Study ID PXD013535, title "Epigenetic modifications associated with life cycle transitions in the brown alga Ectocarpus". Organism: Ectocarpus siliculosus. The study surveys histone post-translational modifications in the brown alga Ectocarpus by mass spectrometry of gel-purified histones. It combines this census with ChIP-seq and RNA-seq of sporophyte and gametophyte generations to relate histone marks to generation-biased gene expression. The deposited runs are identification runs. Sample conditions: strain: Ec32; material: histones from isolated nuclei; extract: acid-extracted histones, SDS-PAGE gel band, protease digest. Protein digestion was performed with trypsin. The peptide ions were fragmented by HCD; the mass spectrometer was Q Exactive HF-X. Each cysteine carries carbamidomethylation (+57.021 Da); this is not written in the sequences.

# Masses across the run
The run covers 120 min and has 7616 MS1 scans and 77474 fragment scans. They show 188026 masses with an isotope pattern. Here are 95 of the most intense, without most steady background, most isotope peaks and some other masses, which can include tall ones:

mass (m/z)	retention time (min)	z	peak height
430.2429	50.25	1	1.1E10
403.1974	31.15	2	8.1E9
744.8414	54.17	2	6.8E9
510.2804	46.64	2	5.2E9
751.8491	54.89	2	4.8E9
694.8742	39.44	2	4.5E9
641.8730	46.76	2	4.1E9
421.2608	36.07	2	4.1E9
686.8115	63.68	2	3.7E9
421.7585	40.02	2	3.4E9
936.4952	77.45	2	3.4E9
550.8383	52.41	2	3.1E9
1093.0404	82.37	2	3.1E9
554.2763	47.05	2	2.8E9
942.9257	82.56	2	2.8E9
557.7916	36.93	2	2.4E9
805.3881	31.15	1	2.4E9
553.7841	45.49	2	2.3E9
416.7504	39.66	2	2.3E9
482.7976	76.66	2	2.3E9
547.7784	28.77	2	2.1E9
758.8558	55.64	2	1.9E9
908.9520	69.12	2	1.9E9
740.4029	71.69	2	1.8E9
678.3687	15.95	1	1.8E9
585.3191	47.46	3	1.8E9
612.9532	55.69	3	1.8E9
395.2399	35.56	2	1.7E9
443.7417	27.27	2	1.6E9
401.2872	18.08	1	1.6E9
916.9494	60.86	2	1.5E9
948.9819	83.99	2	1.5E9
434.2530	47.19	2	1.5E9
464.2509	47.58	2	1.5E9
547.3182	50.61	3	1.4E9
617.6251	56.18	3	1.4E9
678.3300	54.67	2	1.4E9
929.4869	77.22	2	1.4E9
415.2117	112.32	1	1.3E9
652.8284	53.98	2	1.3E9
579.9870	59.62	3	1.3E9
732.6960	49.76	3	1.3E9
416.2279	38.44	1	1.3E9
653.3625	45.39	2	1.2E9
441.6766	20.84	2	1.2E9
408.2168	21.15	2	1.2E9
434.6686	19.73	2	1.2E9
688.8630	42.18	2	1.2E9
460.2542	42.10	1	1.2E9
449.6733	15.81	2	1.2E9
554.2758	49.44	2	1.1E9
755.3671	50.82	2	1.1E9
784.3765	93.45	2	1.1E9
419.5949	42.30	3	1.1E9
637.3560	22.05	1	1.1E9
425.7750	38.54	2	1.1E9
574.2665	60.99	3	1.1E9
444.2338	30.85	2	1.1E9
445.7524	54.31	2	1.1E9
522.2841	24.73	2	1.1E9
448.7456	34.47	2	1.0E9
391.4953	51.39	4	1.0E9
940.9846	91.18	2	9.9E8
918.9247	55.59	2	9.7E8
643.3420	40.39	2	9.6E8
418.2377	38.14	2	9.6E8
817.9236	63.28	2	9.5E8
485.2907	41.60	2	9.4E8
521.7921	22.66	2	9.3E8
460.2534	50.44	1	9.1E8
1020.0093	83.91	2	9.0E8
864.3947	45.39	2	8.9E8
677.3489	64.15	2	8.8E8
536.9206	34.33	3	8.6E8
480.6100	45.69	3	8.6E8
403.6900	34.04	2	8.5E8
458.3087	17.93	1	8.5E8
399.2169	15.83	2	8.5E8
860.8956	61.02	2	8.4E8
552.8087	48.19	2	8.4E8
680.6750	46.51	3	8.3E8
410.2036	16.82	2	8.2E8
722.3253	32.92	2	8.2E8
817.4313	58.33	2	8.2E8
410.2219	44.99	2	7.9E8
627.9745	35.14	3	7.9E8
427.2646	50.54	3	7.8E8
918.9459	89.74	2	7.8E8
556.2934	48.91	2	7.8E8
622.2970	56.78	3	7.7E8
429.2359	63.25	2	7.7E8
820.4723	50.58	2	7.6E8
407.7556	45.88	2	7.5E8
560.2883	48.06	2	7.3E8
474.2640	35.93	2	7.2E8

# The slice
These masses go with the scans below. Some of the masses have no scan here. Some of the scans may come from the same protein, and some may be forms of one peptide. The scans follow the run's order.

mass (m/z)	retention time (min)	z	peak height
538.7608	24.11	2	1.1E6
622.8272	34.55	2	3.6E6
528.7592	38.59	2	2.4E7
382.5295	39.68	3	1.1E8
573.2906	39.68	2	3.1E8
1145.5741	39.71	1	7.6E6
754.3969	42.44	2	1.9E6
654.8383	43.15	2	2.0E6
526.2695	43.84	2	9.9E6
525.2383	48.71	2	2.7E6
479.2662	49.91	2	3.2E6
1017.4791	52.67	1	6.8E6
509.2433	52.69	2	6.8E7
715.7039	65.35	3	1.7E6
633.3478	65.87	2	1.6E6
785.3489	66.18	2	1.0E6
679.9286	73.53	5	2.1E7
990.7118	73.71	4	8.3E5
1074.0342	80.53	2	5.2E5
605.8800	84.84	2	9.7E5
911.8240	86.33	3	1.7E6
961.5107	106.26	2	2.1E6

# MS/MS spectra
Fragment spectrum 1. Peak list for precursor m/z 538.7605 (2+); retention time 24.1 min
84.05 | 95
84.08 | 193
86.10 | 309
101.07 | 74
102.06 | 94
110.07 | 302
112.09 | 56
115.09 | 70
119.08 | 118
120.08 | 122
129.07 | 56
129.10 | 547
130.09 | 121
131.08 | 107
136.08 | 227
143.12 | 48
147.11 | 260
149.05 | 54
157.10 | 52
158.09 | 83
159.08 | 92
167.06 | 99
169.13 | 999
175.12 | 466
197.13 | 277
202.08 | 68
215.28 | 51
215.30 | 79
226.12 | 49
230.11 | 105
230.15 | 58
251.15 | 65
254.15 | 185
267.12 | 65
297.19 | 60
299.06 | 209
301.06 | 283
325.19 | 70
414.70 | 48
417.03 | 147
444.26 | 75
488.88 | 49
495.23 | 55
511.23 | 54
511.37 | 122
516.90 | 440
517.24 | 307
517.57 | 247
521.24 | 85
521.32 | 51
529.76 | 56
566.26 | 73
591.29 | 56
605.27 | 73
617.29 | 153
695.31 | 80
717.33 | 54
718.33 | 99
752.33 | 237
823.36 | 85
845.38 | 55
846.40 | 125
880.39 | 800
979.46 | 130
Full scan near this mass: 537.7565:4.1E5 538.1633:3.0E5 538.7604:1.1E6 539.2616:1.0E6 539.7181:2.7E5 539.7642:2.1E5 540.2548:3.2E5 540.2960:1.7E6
Annotated peaks:
m/z 84.05: immonium E-H2O
m/z 102.06: immonium E
m/z 112.09: immonium R-NH3
m/z 136.08: immonium Y
m/z 158.09: y1-NH3
m/z 169.13: a2
m/z 175.12: y1
m/z 197.13: b2
m/z 254.15: b3
m/z 297.19: a4
m/z 325.19: b4
m/z 529.76: precursor-H2O^2
m/z 695.31: y7
m/z 752.33: y8
m/z 823.36: y9
m/z 880.39: y10
m/z 979.46: y11
ID: PVGAGGGGYGER (0.99)

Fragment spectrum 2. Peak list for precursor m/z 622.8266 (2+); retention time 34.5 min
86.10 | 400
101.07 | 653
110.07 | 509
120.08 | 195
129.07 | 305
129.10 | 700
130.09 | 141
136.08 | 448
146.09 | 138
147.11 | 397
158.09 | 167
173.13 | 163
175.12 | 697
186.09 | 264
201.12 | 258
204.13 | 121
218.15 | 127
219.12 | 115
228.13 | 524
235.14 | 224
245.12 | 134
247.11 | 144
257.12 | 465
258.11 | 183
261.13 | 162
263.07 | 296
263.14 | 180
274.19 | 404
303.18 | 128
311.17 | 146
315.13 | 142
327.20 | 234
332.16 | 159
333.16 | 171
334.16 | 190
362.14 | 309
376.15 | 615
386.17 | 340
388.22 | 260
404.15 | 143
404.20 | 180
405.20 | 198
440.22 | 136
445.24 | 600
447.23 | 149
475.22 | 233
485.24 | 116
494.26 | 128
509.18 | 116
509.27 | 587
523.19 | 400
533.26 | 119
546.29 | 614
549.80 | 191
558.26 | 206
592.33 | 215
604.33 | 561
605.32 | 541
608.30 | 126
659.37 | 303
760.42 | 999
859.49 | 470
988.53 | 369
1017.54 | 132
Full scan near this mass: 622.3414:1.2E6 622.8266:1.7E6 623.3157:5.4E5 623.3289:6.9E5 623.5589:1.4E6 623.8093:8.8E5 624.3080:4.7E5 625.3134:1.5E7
Annotated peaks:
m/z 86.10: immonium L/I
m/z 101.07: a2
m/z 129.07: b2
m/z 129.10: y1-H2O
m/z 130.09: y1-NH3
m/z 147.11: y1
m/z 204.13: y2
m/z 257.12: b3
m/z 315.13: internal-GQE
m/z 386.17: b4
m/z 388.22: y4
m/z 445.24: y5
m/z 485.24: b5
m/z 546.29: y6
m/z 549.80: y11-H2O^2
m/z 659.37: y7
m/z 760.42: y8
m/z 859.49: y9
m/z 988.53: y10
ID: AGQEVTLTGPSGK (0.99)

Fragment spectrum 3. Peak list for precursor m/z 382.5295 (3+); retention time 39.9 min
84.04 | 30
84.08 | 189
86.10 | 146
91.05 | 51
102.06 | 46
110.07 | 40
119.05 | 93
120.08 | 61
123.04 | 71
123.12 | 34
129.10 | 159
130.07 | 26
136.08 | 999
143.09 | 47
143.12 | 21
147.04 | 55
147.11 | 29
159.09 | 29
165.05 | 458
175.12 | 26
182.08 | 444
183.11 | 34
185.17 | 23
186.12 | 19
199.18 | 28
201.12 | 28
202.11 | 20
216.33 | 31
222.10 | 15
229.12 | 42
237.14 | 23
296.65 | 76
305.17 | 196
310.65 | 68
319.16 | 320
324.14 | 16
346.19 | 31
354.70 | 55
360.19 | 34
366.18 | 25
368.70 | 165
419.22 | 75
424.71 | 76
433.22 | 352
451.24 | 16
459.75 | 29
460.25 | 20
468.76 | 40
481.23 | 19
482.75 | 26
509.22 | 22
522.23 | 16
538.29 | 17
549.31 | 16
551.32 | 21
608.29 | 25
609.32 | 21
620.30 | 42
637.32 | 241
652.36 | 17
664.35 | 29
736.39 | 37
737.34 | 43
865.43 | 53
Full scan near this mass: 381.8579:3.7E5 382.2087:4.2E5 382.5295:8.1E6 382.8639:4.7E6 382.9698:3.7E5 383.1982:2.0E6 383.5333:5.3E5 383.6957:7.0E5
Annotated peaks:
m/z 84.04: immonium E-H2O
m/z 84.08: immonium K-NH3
m/z 102.06: immonium E
m/z 110.07: immonium H
m/z 136.08: immonium Y
m/z 159.09: immonium W
m/z 182.08: y1
m/z 186.12: b2
m/z 201.12: internal-VE-CO
m/z 229.12: internal-VE
m/z 237.14: internal-HV
m/z 310.65: b5-NH3^2
m/z 319.16: b5^2
m/z 324.14: internal-WH
m/z 360.19: b6-NH3^2
m/z 366.18: internal-HVE
m/z 368.70: b6^2
m/z 424.71: b7-NH3^2
m/z 433.22: b7^2
m/z 482.75: b8^2
m/z 509.22: internal-GQWH
m/z 609.32: a5
m/z 620.30: b5-NH3
m/z 637.32: b5
m/z 736.39: b6
m/z 865.43: b7
ID: KGQWHVEVY (0.98)

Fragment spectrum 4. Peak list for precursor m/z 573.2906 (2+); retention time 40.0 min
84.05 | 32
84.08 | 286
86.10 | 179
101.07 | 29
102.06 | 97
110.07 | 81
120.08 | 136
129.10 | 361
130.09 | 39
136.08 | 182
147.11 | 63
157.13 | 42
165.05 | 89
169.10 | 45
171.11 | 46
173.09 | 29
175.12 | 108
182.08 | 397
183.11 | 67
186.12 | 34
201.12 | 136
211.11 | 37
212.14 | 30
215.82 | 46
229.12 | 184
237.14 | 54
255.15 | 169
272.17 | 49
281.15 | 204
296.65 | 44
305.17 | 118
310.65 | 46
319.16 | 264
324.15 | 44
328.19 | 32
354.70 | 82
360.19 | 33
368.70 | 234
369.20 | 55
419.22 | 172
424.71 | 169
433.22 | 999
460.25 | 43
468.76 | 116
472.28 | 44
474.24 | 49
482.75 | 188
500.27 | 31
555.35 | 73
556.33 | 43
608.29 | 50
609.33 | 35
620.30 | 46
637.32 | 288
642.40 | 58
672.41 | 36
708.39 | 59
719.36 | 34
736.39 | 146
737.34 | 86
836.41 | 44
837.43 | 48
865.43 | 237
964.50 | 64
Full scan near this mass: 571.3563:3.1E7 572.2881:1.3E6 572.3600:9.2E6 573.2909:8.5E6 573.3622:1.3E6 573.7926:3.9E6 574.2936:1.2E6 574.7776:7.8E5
The same neutral mass as scan 3, in a different charge state and at about the same time. Shared peaks include that scan's b5, b5^2, b6, b6^2, b7, b7^2, b8^2 and y1.
Annotated peaks:
m/z 84.05: immonium E-H2O
m/z 84.08: immonium K-NH3
m/z 101.07: immonium Q
m/z 102.06: immonium E
m/z 110.07: immonium H
m/z 136.08: immonium Y
m/z 169.10: b2-NH3
m/z 182.08: y1
m/z 186.12: b2
m/z 201.12: internal-VE-CO
m/z 211.11: internal-VE-H2O
m/z 229.12: internal-VE
m/z 237.14: internal-HV
m/z 281.15: y2
m/z 310.65: b5-NH3^2
m/z 319.16: b5^2
m/z 324.15: internal-WH
m/z 328.19: internal-VEV
m/z 360.19: b6-NH3^2
m/z 368.70: b6^2
m/z 424.71: b7-NH3^2
m/z 433.22: b7^2
m/z 474.24: b8-NH3^2
m/z 482.75: b8^2
m/z 500.27: b4
m/z 609.33: a5
m/z 620.30: b5-NH3
m/z 637.32: b5
m/z 708.39: a6
m/z 719.36: b6-NH3
m/z 736.39: b6
m/z 837.43: a7
m/z 865.43: b7
m/z 964.50: b8
ID: KGQWHVEVY (0.99)

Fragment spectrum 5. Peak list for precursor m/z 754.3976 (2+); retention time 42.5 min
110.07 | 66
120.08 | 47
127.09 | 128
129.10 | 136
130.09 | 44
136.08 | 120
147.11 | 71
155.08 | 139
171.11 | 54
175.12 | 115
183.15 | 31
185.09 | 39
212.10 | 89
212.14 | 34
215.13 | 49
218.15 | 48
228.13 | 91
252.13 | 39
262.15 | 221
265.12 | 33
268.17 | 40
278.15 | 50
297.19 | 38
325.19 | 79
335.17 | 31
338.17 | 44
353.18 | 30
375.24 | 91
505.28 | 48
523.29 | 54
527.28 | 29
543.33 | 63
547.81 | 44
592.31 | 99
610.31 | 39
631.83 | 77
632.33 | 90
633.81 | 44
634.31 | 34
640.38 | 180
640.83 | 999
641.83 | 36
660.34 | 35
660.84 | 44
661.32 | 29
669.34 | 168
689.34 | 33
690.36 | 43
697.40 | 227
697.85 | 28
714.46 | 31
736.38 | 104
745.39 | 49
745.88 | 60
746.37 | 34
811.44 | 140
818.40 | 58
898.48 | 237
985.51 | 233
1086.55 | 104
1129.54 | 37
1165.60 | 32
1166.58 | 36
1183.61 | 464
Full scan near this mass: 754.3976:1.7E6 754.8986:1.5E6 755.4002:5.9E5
Annotated peaks:
m/z 127.09: internal-GP-CO
m/z 155.08: internal-GP
m/z 171.11: b2
m/z 175.12: y1
m/z 212.10: internal-GGP
m/z 228.13: b3
m/z 252.13: internal-GPP
m/z 262.15: y2
m/z 297.19: a4
m/z 325.19: b4
m/z 353.18: internal-GPPT
m/z 375.24: y3
m/z 505.28: b6-H2O
m/z 523.29: b6
m/z 543.33: y5
m/z 592.31: y12^2
m/z 610.31: b7
m/z 631.83: y13-H2O^2
m/z 632.33: y13-NH3^2
m/z 640.38: y6
m/z 640.83: y13^2
m/z 660.34: y14-H2O^2
m/z 660.84: y14-NH3^2
m/z 669.34: y14^2
m/z 689.34: y15-NH3^2
m/z 697.40: y7
m/z 697.85: y15^2
m/z 745.39: precursor-H2O^2
m/z 745.88: precursor-NH3^2
m/z 811.44: y8
m/z 898.48: y9
m/z 985.51: y10
m/z 1086.55: y11
m/z 1165.60: y12-H2O
m/z 1166.58: y12-NH3
m/z 1183.61: y12
ID: LGGPPTSSNGPPAISR (0.99)

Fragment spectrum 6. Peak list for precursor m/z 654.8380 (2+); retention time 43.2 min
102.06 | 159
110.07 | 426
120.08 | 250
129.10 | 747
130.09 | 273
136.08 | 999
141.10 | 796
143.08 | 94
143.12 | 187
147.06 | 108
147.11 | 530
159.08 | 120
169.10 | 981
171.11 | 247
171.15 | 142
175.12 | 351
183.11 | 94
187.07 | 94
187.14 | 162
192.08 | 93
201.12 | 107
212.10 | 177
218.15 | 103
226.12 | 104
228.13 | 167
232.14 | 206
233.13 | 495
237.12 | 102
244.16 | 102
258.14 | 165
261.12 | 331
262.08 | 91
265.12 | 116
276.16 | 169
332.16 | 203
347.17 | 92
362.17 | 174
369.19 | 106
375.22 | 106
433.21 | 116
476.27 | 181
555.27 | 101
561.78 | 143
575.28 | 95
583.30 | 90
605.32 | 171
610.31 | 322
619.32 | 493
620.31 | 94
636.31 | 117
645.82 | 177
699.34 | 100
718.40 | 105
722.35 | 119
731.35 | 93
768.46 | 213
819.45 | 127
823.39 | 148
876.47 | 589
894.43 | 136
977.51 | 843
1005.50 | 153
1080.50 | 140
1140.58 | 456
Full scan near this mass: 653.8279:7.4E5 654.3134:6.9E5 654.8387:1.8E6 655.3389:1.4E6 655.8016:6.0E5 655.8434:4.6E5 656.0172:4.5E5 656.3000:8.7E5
Annotated peaks:
m/z 102.06: immonium E
m/z 129.10: y1-H2O
m/z 130.09: y1-NH3
m/z 136.08: immonium Y
m/z 141.10: a2
m/z 147.11: y1
m/z 159.08: internal-TG
m/z 169.10: b2
m/z 183.11: internal-TV-H2O
m/z 201.12: internal-TV
m/z 233.13: internal-PY-CO
m/z 237.12: internal-YT-CO
m/z 258.14: y2-H2O
m/z 261.12: internal-PY
m/z 265.12: internal-YT
m/z 276.16: y2
m/z 332.16: b3
m/z 362.17: internal-PYT
m/z 375.22: y3
m/z 433.21: b4
m/z 476.27: y4
m/z 561.78: y10-H2O^2
m/z 605.32: y5
m/z 610.31: y11-H2O^2
m/z 619.32: y11^2
m/z 718.40: y6
m/z 819.45: y7
m/z 876.47: y8
m/z 977.51: y9
m/z 1140.58: y10
ID: APYTGTIETVEK (0.99)

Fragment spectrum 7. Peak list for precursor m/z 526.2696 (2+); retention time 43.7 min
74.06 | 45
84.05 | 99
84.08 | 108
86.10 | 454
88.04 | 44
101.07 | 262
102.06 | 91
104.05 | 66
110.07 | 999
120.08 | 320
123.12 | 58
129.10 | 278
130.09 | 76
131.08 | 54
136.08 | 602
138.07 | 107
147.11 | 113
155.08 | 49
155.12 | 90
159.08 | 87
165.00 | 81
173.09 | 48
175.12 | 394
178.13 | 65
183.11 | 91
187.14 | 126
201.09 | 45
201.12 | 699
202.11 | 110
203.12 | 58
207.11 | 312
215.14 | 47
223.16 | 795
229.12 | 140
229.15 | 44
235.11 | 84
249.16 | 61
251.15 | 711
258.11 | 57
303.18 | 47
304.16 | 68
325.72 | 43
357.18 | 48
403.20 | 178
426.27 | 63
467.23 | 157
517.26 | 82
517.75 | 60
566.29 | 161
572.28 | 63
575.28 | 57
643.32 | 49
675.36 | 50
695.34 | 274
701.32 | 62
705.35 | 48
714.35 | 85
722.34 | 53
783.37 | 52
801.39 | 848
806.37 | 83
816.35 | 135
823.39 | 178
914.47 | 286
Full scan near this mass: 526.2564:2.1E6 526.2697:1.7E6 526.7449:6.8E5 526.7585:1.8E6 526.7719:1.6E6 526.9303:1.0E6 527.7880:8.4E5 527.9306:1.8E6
Annotated peaks:
m/z 86.10: immonium L/I
m/z 110.07: immonium H
m/z 120.08: immonium F
m/z 131.08: internal-SA-CO
m/z 159.08: internal-SA
m/z 175.12: y1
m/z 183.11: internal-LS-H2O
m/z 201.12: internal-LS
m/z 207.11: internal-SF-CO
m/z 223.16: a2
m/z 235.11: internal-SF
m/z 251.15: b2
m/z 517.26: precursor-H2O^2
m/z 517.75: precursor-NH3^2
m/z 643.32: y5
m/z 714.35: y6
m/z 783.37: y7-H2O
m/z 801.39: y7
m/z 914.47: y8
ID: HLSASSFFR (0.85); else other (0.15)
Another precursor seems to contribute: DLQEVYER, 2+, precursor 526.26. Ions: b2 229.12, y2 304.16, b3 357.18, y3 467.23, y4 566.29, y5 695.34, y6 823.39

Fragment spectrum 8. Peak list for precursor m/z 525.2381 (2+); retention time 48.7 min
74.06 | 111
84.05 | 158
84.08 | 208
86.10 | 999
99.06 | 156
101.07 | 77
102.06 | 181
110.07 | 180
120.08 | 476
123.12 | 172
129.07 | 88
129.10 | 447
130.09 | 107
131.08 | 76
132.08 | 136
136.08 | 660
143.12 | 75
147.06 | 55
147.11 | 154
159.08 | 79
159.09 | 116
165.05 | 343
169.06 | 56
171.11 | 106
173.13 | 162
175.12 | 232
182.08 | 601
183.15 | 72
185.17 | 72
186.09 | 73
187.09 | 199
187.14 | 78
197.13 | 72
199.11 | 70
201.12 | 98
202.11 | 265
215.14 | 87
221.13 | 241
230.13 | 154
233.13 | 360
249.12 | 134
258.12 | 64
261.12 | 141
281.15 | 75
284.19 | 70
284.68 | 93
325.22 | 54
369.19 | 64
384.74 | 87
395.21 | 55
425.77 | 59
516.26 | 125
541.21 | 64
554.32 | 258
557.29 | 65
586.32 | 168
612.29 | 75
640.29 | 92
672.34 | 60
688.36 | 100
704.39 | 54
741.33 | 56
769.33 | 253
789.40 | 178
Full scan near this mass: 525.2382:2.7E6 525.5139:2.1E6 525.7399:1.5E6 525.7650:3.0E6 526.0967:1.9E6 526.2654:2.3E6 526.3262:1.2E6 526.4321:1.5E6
Relative to scan 4, this peptide measures about 96.11 Da lighter. Recurring here: that scan's y1 and y2. Moved by the same mass: that scan's b7 to 769.33 (b6 here).
Annotated peaks:
m/z 84.05: immonium E-H2O
m/z 101.07: immonium Q
m/z 102.06: immonium E
m/z 110.07: immonium H
m/z 136.08: immonium Y
m/z 159.09: immonium W
m/z 169.06: b2-NH3
m/z 182.08: y1
m/z 186.09: b2
m/z 281.15: y2
m/z 741.33: a6
m/z 769.33: b6
ID: GQW[Dioxidation]HVEVY (0.75); else other (0.25)

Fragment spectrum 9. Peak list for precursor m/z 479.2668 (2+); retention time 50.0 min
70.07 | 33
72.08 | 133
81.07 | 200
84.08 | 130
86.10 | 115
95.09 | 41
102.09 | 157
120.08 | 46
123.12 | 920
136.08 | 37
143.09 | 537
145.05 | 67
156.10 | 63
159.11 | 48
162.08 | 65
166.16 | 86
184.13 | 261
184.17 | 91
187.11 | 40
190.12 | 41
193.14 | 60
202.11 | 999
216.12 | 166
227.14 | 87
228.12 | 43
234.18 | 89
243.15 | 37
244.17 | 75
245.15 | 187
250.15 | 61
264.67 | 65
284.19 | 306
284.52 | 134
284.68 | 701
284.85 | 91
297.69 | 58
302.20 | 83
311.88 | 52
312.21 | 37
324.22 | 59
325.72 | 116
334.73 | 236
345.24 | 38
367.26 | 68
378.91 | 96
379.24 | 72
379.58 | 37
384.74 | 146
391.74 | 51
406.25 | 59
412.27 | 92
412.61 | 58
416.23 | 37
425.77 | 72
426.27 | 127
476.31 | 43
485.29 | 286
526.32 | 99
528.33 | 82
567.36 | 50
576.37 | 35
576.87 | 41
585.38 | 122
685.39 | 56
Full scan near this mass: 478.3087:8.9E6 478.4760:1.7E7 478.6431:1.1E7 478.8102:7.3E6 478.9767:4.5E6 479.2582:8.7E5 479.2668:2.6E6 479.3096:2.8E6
Annotated peaks:
m/z 70.07: immonium P
m/z 72.08: immonium V
m/z 84.08: immonium K-NH3
m/z 86.10: immonium L/I
m/z 159.11: a2
m/z 187.11: b2
m/z 227.14: y2-NH3
m/z 244.17: y2
ID: VSVADLEPK (0.85); else other (0.15)

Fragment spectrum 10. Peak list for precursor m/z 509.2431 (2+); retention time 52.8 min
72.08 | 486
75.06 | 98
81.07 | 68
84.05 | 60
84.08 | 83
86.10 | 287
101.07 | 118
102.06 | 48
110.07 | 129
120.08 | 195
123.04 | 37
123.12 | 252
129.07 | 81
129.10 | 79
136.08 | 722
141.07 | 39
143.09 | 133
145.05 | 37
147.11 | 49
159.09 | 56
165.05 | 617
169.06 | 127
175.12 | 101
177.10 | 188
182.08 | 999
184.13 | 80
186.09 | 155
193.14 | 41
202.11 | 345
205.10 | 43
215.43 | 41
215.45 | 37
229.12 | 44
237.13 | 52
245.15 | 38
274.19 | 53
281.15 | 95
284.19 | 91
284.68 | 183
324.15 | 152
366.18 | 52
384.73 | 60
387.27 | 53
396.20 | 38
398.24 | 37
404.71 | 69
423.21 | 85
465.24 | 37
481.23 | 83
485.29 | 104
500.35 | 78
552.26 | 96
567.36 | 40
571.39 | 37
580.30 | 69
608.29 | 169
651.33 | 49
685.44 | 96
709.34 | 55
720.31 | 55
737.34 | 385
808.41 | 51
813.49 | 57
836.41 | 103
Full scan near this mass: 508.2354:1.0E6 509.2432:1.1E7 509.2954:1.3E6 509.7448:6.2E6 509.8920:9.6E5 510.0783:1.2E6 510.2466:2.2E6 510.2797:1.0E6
Against scan 4, the neutral mass is about 128.10 Da lighter. Shared peaks include scan 4's y1 and y2. Moved by the same mass: that scan's b6 to 608.29 (b5 here), b7 to 737.34 (b6 here), b8 to 836.41 (b7 here).
Annotated peaks:
m/z 72.08: immonium V
m/z 84.05: immonium E-H2O
m/z 101.07: immonium Q
m/z 102.06: immonium E
m/z 110.07: immonium H
m/z 136.08: immonium Y
m/z 159.09: immonium W
m/z 169.06: b2-NH3
m/z 182.08: y1
m/z 186.09: b2
m/z 229.12: internal-VE
m/z 237.13: internal-HV
m/z 281.15: y2
m/z 324.15: internal-WH
m/z 366.18: internal-HVE
m/z 423.21: internal-WHV
m/z 465.24: internal-HVEV
m/z 552.26: internal-WHVE
m/z 580.30: a5
m/z 608.29: b5
m/z 709.34: a6
m/z 720.31: b6-NH3
m/z 737.34: b6
m/z 808.41: a7
m/z 836.41: b7
ID: GQWHVEVY (0.99)

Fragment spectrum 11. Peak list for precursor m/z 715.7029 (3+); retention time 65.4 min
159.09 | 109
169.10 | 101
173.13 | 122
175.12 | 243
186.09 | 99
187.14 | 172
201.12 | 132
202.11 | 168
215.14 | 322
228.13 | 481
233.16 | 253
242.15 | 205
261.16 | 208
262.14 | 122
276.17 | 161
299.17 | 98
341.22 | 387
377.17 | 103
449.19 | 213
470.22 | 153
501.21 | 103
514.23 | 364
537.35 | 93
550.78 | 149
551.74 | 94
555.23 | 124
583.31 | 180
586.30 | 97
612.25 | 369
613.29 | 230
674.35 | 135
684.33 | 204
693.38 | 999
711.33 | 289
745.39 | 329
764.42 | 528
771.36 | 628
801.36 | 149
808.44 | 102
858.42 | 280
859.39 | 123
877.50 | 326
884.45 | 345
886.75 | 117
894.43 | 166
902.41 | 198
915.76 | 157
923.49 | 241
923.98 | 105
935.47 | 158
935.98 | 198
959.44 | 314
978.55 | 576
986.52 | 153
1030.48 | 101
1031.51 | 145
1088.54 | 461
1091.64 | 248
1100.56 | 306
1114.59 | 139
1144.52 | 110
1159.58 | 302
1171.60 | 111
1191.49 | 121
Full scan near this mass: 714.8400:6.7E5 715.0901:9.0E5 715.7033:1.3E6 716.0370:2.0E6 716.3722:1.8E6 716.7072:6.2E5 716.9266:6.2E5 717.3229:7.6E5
Annotated peaks:
m/z 262.14: y2
m/z 276.17: b2
m/z 377.17: y3
m/z 470.22: internal-PATEA
m/z 514.23: y4
m/z 583.31: internal-PATEAL
m/z 674.35: b6
m/z 684.33: y6
m/z 745.39: b7
m/z 771.36: y7
m/z 884.45: y8
m/z 935.47: y18^2
m/z 935.98: y18^2 iso1
m/z 986.52: b9
m/z 1031.51: y9
m/z 1088.54: y10
m/z 1114.59: b11
m/z 1159.58: y11
ID: KFPATEALQAGFLSAVHDDK (0.99)
Another precursor seems to contribute: LNLLTLAPGGHIGR, 2+, precursor 716.43. Ions: y1 175.12, b2 228.13, b3 341.22, y7 693.38, y8 764.42, y9 877.50, y10 978.55, y11 1091.64

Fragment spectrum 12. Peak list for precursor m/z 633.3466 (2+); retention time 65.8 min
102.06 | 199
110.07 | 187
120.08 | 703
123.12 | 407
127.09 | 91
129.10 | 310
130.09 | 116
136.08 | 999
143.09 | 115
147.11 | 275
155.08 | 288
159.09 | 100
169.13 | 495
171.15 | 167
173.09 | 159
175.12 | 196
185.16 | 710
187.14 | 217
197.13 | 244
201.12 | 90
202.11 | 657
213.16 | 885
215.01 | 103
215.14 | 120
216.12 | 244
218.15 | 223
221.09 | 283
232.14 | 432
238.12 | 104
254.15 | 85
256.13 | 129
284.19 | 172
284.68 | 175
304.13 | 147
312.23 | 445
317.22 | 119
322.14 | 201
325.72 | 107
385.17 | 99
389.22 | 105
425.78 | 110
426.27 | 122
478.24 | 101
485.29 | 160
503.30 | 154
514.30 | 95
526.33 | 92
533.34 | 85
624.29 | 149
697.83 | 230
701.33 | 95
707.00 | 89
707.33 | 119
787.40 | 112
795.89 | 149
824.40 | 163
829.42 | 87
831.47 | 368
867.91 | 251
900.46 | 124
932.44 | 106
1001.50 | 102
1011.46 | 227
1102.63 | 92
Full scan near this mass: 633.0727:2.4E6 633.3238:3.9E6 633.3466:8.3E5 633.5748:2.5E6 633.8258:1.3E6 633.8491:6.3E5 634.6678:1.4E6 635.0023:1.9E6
Annotated peaks:
m/z 129.10: y1-H2O
m/z 130.09: y1-NH3
m/z 136.08: immonium Y
m/z 147.11: y1
m/z 159.09: immonium W
m/z 201.12: y2-NH3
m/z 218.15: y2
m/z 221.09: b2
m/z 304.13: b3-H2O
m/z 317.22: y3
m/z 322.14: b3
m/z 485.29: y4-H2O
m/z 503.30: y4
m/z 514.30: y9-H2O^2
m/z 831.47: y7
m/z 1102.63: y10
ID: YGTITNLWVAK (0.99)

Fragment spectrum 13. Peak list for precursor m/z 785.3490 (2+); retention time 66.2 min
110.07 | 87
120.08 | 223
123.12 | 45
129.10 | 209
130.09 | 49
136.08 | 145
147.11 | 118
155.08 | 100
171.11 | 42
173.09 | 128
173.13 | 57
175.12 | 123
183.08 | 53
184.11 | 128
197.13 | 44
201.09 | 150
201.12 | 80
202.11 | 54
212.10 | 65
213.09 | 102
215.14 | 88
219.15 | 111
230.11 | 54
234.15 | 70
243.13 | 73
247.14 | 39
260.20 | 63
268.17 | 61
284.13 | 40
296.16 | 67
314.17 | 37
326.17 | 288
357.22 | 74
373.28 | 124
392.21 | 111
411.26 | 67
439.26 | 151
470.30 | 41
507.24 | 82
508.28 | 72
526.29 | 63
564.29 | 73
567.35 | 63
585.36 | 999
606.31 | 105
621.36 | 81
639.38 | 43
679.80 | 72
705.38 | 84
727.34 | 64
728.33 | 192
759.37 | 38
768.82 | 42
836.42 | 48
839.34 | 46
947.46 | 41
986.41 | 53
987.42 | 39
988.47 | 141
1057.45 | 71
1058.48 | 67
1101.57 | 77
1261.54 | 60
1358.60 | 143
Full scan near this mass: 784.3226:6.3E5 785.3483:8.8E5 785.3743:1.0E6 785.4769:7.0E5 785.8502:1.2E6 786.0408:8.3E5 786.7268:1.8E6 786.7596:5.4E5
Annotated peaks:
m/z 120.08: immonium F
m/z 175.12: y1
m/z 184.11: a2
m/z 212.10: b2
m/z 564.29: y4
m/z 679.80: y11^2
m/z 728.33: y12^2
m/z 839.34: y6
m/z 1057.45: y8
m/z 1261.54: y10
m/z 1358.60: y11
ID: NPPGFAFCDFQNR (0.99)
Another precursor seems to contribute: EALM[Oxidation]TTVHAM[Oxidation]TATQMVVDGTSK, 3+, precursor 785.37. Ions: y1 147.11, b2 201.09, y2 234.15, b3 314.17, y4 392.21, y5 507.24, y6 606.31, y7 705.38, y8 836.42

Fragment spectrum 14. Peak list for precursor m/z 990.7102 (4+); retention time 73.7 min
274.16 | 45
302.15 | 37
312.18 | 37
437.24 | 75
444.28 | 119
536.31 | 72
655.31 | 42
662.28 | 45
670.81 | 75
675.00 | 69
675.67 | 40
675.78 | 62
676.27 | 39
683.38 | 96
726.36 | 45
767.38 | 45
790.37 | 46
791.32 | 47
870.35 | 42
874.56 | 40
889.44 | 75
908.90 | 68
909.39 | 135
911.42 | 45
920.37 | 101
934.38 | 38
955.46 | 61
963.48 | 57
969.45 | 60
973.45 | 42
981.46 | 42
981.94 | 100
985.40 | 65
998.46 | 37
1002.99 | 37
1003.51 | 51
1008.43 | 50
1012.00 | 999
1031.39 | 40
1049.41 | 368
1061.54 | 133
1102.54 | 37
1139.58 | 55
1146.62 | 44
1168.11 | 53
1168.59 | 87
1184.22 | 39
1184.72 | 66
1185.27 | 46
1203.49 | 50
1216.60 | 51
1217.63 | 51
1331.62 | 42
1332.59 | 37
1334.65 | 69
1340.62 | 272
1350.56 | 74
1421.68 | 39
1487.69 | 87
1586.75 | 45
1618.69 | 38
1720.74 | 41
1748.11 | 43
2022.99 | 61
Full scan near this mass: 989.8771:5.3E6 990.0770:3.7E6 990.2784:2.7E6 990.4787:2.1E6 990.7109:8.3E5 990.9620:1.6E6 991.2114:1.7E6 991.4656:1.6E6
Annotated peaks: no assignments
ID: unassigned

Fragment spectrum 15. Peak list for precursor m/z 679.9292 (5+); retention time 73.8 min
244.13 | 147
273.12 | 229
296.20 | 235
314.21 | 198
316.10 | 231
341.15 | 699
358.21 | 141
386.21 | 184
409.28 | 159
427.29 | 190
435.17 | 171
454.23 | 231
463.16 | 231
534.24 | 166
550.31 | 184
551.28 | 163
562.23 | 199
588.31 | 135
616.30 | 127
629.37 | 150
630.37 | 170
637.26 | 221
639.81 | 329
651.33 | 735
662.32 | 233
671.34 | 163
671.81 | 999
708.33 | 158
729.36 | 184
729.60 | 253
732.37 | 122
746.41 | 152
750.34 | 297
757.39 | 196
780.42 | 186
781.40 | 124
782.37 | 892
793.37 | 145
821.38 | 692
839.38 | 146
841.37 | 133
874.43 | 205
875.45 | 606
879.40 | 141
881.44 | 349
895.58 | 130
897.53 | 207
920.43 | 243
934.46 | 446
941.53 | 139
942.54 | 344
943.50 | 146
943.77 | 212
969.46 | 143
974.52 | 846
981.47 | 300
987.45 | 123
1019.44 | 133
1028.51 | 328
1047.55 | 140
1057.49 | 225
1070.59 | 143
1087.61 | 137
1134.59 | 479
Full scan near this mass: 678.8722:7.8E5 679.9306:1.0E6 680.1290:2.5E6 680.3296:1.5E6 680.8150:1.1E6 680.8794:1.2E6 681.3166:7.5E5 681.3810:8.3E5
Annotated peaks: no assignments
ID: unknown
Seems to contain ions of: LISLIAIEEGM[Oxidation]R, 2+, precursor 680.88. Ions: b3 314.21, b4 427.29, y5 637.26, y6 750.34, y7 821.38, y8 934.46, y9 1047.55, y10 1134.59

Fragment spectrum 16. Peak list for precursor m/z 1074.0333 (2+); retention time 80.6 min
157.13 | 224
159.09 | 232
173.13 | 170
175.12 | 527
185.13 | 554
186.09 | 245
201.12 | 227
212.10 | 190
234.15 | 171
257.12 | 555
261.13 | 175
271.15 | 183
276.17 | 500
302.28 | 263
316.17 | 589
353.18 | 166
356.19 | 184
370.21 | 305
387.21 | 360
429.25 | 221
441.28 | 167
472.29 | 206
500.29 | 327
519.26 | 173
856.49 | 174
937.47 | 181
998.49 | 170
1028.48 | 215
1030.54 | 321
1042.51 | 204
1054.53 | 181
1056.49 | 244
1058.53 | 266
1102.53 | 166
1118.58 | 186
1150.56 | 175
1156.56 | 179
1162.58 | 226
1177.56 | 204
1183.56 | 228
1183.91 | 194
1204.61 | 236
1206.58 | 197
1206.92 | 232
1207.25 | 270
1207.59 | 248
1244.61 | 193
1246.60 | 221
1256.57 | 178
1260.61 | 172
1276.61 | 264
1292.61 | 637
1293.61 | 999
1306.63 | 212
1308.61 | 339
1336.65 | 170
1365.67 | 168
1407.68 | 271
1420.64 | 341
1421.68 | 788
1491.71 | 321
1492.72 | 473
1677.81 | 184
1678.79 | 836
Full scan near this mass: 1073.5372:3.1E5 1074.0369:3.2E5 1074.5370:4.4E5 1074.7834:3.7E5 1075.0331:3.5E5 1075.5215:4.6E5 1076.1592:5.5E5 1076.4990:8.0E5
Annotated peaks:
m/z 159.09: immonium W
m/z 175.12: y1
m/z 186.09: b2
m/z 257.12: b3
m/z 276.17: y2
m/z 353.18: b4-NH3
m/z 370.21: b4
m/z 519.26: y5
m/z 1150.56: b12-NH3
m/z 1177.56: y11-H2O
m/z 1292.61: y12
m/z 1293.61: y12 iso1
m/z 1491.71: y15
m/z 1492.72: y15 iso1
m/z 1677.81: y16
ID: ANALVWAGAPSEEFIAGADTR via the M+1 peak (0.99)

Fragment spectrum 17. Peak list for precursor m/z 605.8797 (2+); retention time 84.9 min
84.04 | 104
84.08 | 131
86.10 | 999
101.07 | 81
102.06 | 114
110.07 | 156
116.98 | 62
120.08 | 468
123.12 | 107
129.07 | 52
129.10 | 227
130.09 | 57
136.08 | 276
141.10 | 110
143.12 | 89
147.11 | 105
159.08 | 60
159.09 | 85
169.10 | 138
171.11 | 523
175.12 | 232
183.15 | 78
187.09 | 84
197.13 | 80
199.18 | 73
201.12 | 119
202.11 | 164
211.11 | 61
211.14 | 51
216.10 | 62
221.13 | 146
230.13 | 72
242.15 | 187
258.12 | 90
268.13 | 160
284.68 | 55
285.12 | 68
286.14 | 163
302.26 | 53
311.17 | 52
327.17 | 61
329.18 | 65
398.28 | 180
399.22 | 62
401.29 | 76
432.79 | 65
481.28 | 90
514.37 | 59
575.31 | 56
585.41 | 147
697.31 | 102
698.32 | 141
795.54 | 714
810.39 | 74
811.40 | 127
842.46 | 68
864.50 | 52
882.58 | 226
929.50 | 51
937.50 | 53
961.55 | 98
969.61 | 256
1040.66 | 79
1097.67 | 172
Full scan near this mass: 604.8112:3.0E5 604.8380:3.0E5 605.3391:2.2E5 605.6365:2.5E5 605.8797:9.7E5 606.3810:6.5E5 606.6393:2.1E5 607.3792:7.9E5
Annotated peaks:
m/z 86.10: immonium L/I
m/z 101.07: internal-GA-CO
m/z 129.07: internal-GA
m/z 143.12: a2
m/z 159.08: internal-AS
m/z 171.11: b2
m/z 175.12: y1
m/z 183.15: internal-PL-CO
m/z 211.14: internal-PL
m/z 216.10: internal-GAS
m/z 242.15: b3
m/z 311.17: b4-H2O
m/z 329.18: b4
m/z 398.28: y7^2
m/z 401.29: y3
m/z 432.79: y8-H2O^2
m/z 514.37: y4
m/z 585.41: y5
m/z 795.54: y7
m/z 882.58: y8
m/z 969.61: y9
m/z 1040.66: y10
m/z 1097.67: y11
ID: LGASSPLALLLR (0.99)

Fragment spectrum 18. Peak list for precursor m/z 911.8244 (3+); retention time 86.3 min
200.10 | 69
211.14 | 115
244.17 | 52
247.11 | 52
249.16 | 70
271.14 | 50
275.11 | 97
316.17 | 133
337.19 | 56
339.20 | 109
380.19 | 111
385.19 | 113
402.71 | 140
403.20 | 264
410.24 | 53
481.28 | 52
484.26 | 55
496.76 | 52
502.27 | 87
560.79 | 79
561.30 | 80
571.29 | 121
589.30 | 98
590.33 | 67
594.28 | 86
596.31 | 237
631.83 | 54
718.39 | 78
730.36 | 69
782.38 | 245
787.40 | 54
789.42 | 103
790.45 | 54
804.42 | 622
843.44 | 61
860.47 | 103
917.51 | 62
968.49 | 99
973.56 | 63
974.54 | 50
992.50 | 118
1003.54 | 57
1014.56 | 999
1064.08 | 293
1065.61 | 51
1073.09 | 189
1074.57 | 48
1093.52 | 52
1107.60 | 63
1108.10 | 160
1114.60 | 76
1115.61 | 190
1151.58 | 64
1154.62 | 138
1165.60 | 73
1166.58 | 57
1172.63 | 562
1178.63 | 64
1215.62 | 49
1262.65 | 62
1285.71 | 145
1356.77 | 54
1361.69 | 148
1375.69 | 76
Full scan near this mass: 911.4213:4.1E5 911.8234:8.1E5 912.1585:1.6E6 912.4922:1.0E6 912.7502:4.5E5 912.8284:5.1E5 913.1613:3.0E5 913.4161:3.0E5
Annotated peaks:
m/z 200.10: internal-QA
m/z 211.14: internal-PI
m/z 271.14: internal-QAA
m/z 316.17: internal-PAF
m/z 337.19: b4-H2O
m/z 339.20: internal-QPI
m/z 380.19: internal-PPGQ
m/z 402.71: y8^2
m/z 403.20: y4-NH3
m/z 410.24: internal-PIQA
m/z 481.28: internal-PIQAA
m/z 484.26: b5-H2O
m/z 502.27: b5
m/z 561.30: a6
m/z 571.29: b6-H2O
m/z 589.30: b6
m/z 590.33: internal-PPGQPI
m/z 787.40: y8-NH3
m/z 804.42: y8
m/z 917.51: y9
m/z 968.49: b10
m/z 1014.56: y10
m/z 1064.08: y22-H2O^2
m/z 1073.09: y22^2
m/z 1107.60: y23-H2O^2
m/z 1108.10: y23-NH3^2
m/z 1115.61: y11
m/z 1154.62: y12-H2O
m/z 1172.63: y12
m/z 1178.63: b12
m/z 1285.71: y13
ID: SVPAFSPPGQPIQAALGTPIPLSSSSAR (0.90)

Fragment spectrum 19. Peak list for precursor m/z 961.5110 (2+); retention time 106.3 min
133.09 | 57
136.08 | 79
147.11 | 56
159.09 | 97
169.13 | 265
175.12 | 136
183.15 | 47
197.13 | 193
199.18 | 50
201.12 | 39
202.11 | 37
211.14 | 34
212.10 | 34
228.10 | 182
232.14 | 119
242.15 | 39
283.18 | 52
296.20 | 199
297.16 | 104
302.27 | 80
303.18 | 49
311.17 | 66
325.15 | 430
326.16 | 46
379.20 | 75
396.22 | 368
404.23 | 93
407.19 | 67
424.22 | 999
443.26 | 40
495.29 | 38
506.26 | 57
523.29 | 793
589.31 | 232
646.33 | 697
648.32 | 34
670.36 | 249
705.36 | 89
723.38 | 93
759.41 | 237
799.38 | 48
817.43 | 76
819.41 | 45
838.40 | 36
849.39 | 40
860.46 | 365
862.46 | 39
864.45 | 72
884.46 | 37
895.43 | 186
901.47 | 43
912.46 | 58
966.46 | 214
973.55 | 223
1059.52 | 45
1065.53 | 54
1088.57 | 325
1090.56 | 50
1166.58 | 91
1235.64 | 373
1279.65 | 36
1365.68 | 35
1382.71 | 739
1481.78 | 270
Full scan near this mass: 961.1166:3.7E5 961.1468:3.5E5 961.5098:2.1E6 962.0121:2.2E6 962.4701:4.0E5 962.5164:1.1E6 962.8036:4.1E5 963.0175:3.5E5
Annotated peaks: no assignments
ID: no reliable match

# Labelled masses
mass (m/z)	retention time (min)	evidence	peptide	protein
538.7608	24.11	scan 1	PVGAGGGGYGER	Ewing sarcoma breakpoint region 1b (D7FHH5)
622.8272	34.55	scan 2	AGQEVTLTGPSGK	ferredoxin--NADP(+) reductase (D7FSR5)
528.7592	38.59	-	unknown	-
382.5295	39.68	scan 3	KGQWHVEVY	ferredoxin--NADP(+) reductase (D7FSR5)
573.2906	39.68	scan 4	KGQWHVEVY	ferredoxin--NADP(+) reductase (D7FSR5)
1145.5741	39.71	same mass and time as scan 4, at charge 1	KGQWHVEVY	ferredoxin--NADP(+) reductase (D7FSR5)
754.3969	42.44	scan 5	LGGPPTSSNGPPAISR	Sec23/sec24 transport protein-related (D7FW39)
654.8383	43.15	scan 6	APYTGTIETVEK	ferredoxin--NADP(+) reductase (D7FSR5)
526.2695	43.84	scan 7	HLSASSFFR	Uncharacterized protein (D7FUA6)
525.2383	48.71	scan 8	GQW[Dioxidation]HVEVY (uncertain)	ferredoxin--NADP(+) reductase (D7FSR5), if the peptide is right
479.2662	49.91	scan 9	VSVADLEPK	RNA-binding protein 1 (D7FK48)
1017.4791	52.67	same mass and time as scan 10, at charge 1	GQWHVEVY	ferredoxin--NADP(+) reductase (D7FSR5)
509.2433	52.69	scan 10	GQWHVEVY	ferredoxin--NADP(+) reductase (D7FSR5)
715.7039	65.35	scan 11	KFPATEALQAGFLSAVHDDK	Enoyl coenzyme A hydratase (D7FJQ4)
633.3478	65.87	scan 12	YGTITNLWVAK	RNA-binding protein 1 (D7FK48)
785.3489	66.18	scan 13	NPPGFAFCDFQNR	RNA-binding protein 1 (D7FK48)
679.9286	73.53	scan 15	unknown	-
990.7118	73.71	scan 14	unknown	-
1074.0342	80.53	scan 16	ANALVWAGAPSEEFIAGADTR via the M+1 peak	ferredoxin--NADP(+) reductase (D7FSR5)
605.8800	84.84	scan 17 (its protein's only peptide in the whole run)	LGASSPLALLLR	Uncharacterized protein (D7FK35) (rests on one peptide)
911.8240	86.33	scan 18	SVPAFSPPGQPIQAALGTPIPLSSSSAR	Sec23/sec24 transport protein-related (D7FW39)
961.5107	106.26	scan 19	unknown	-

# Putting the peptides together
- Scans 2, 3, 4, 6, 10 and 16: 5 peptides of ferredoxin--NADP(+) reductase (Esi_0238_0041, D7FSR5). These scans cover residues 76-96, 118-129, 227-239 and 390-398 of its 398 residues. Scan 8 may belong here too.
- Scans 5 and 18: 2 peptides of Sec23/sec24 transport protein-related (Esi_0003_0210, D7FW39). These scans cover residues 42-69 and 139-154 of its 1149 residues.
- Scans 9, 12 and 13: 3 peptides of RNA-binding protein 1 (Esi_0140_0052, D7FK48). These scans cover residues 17-25 and 29-52 of its 402 residues.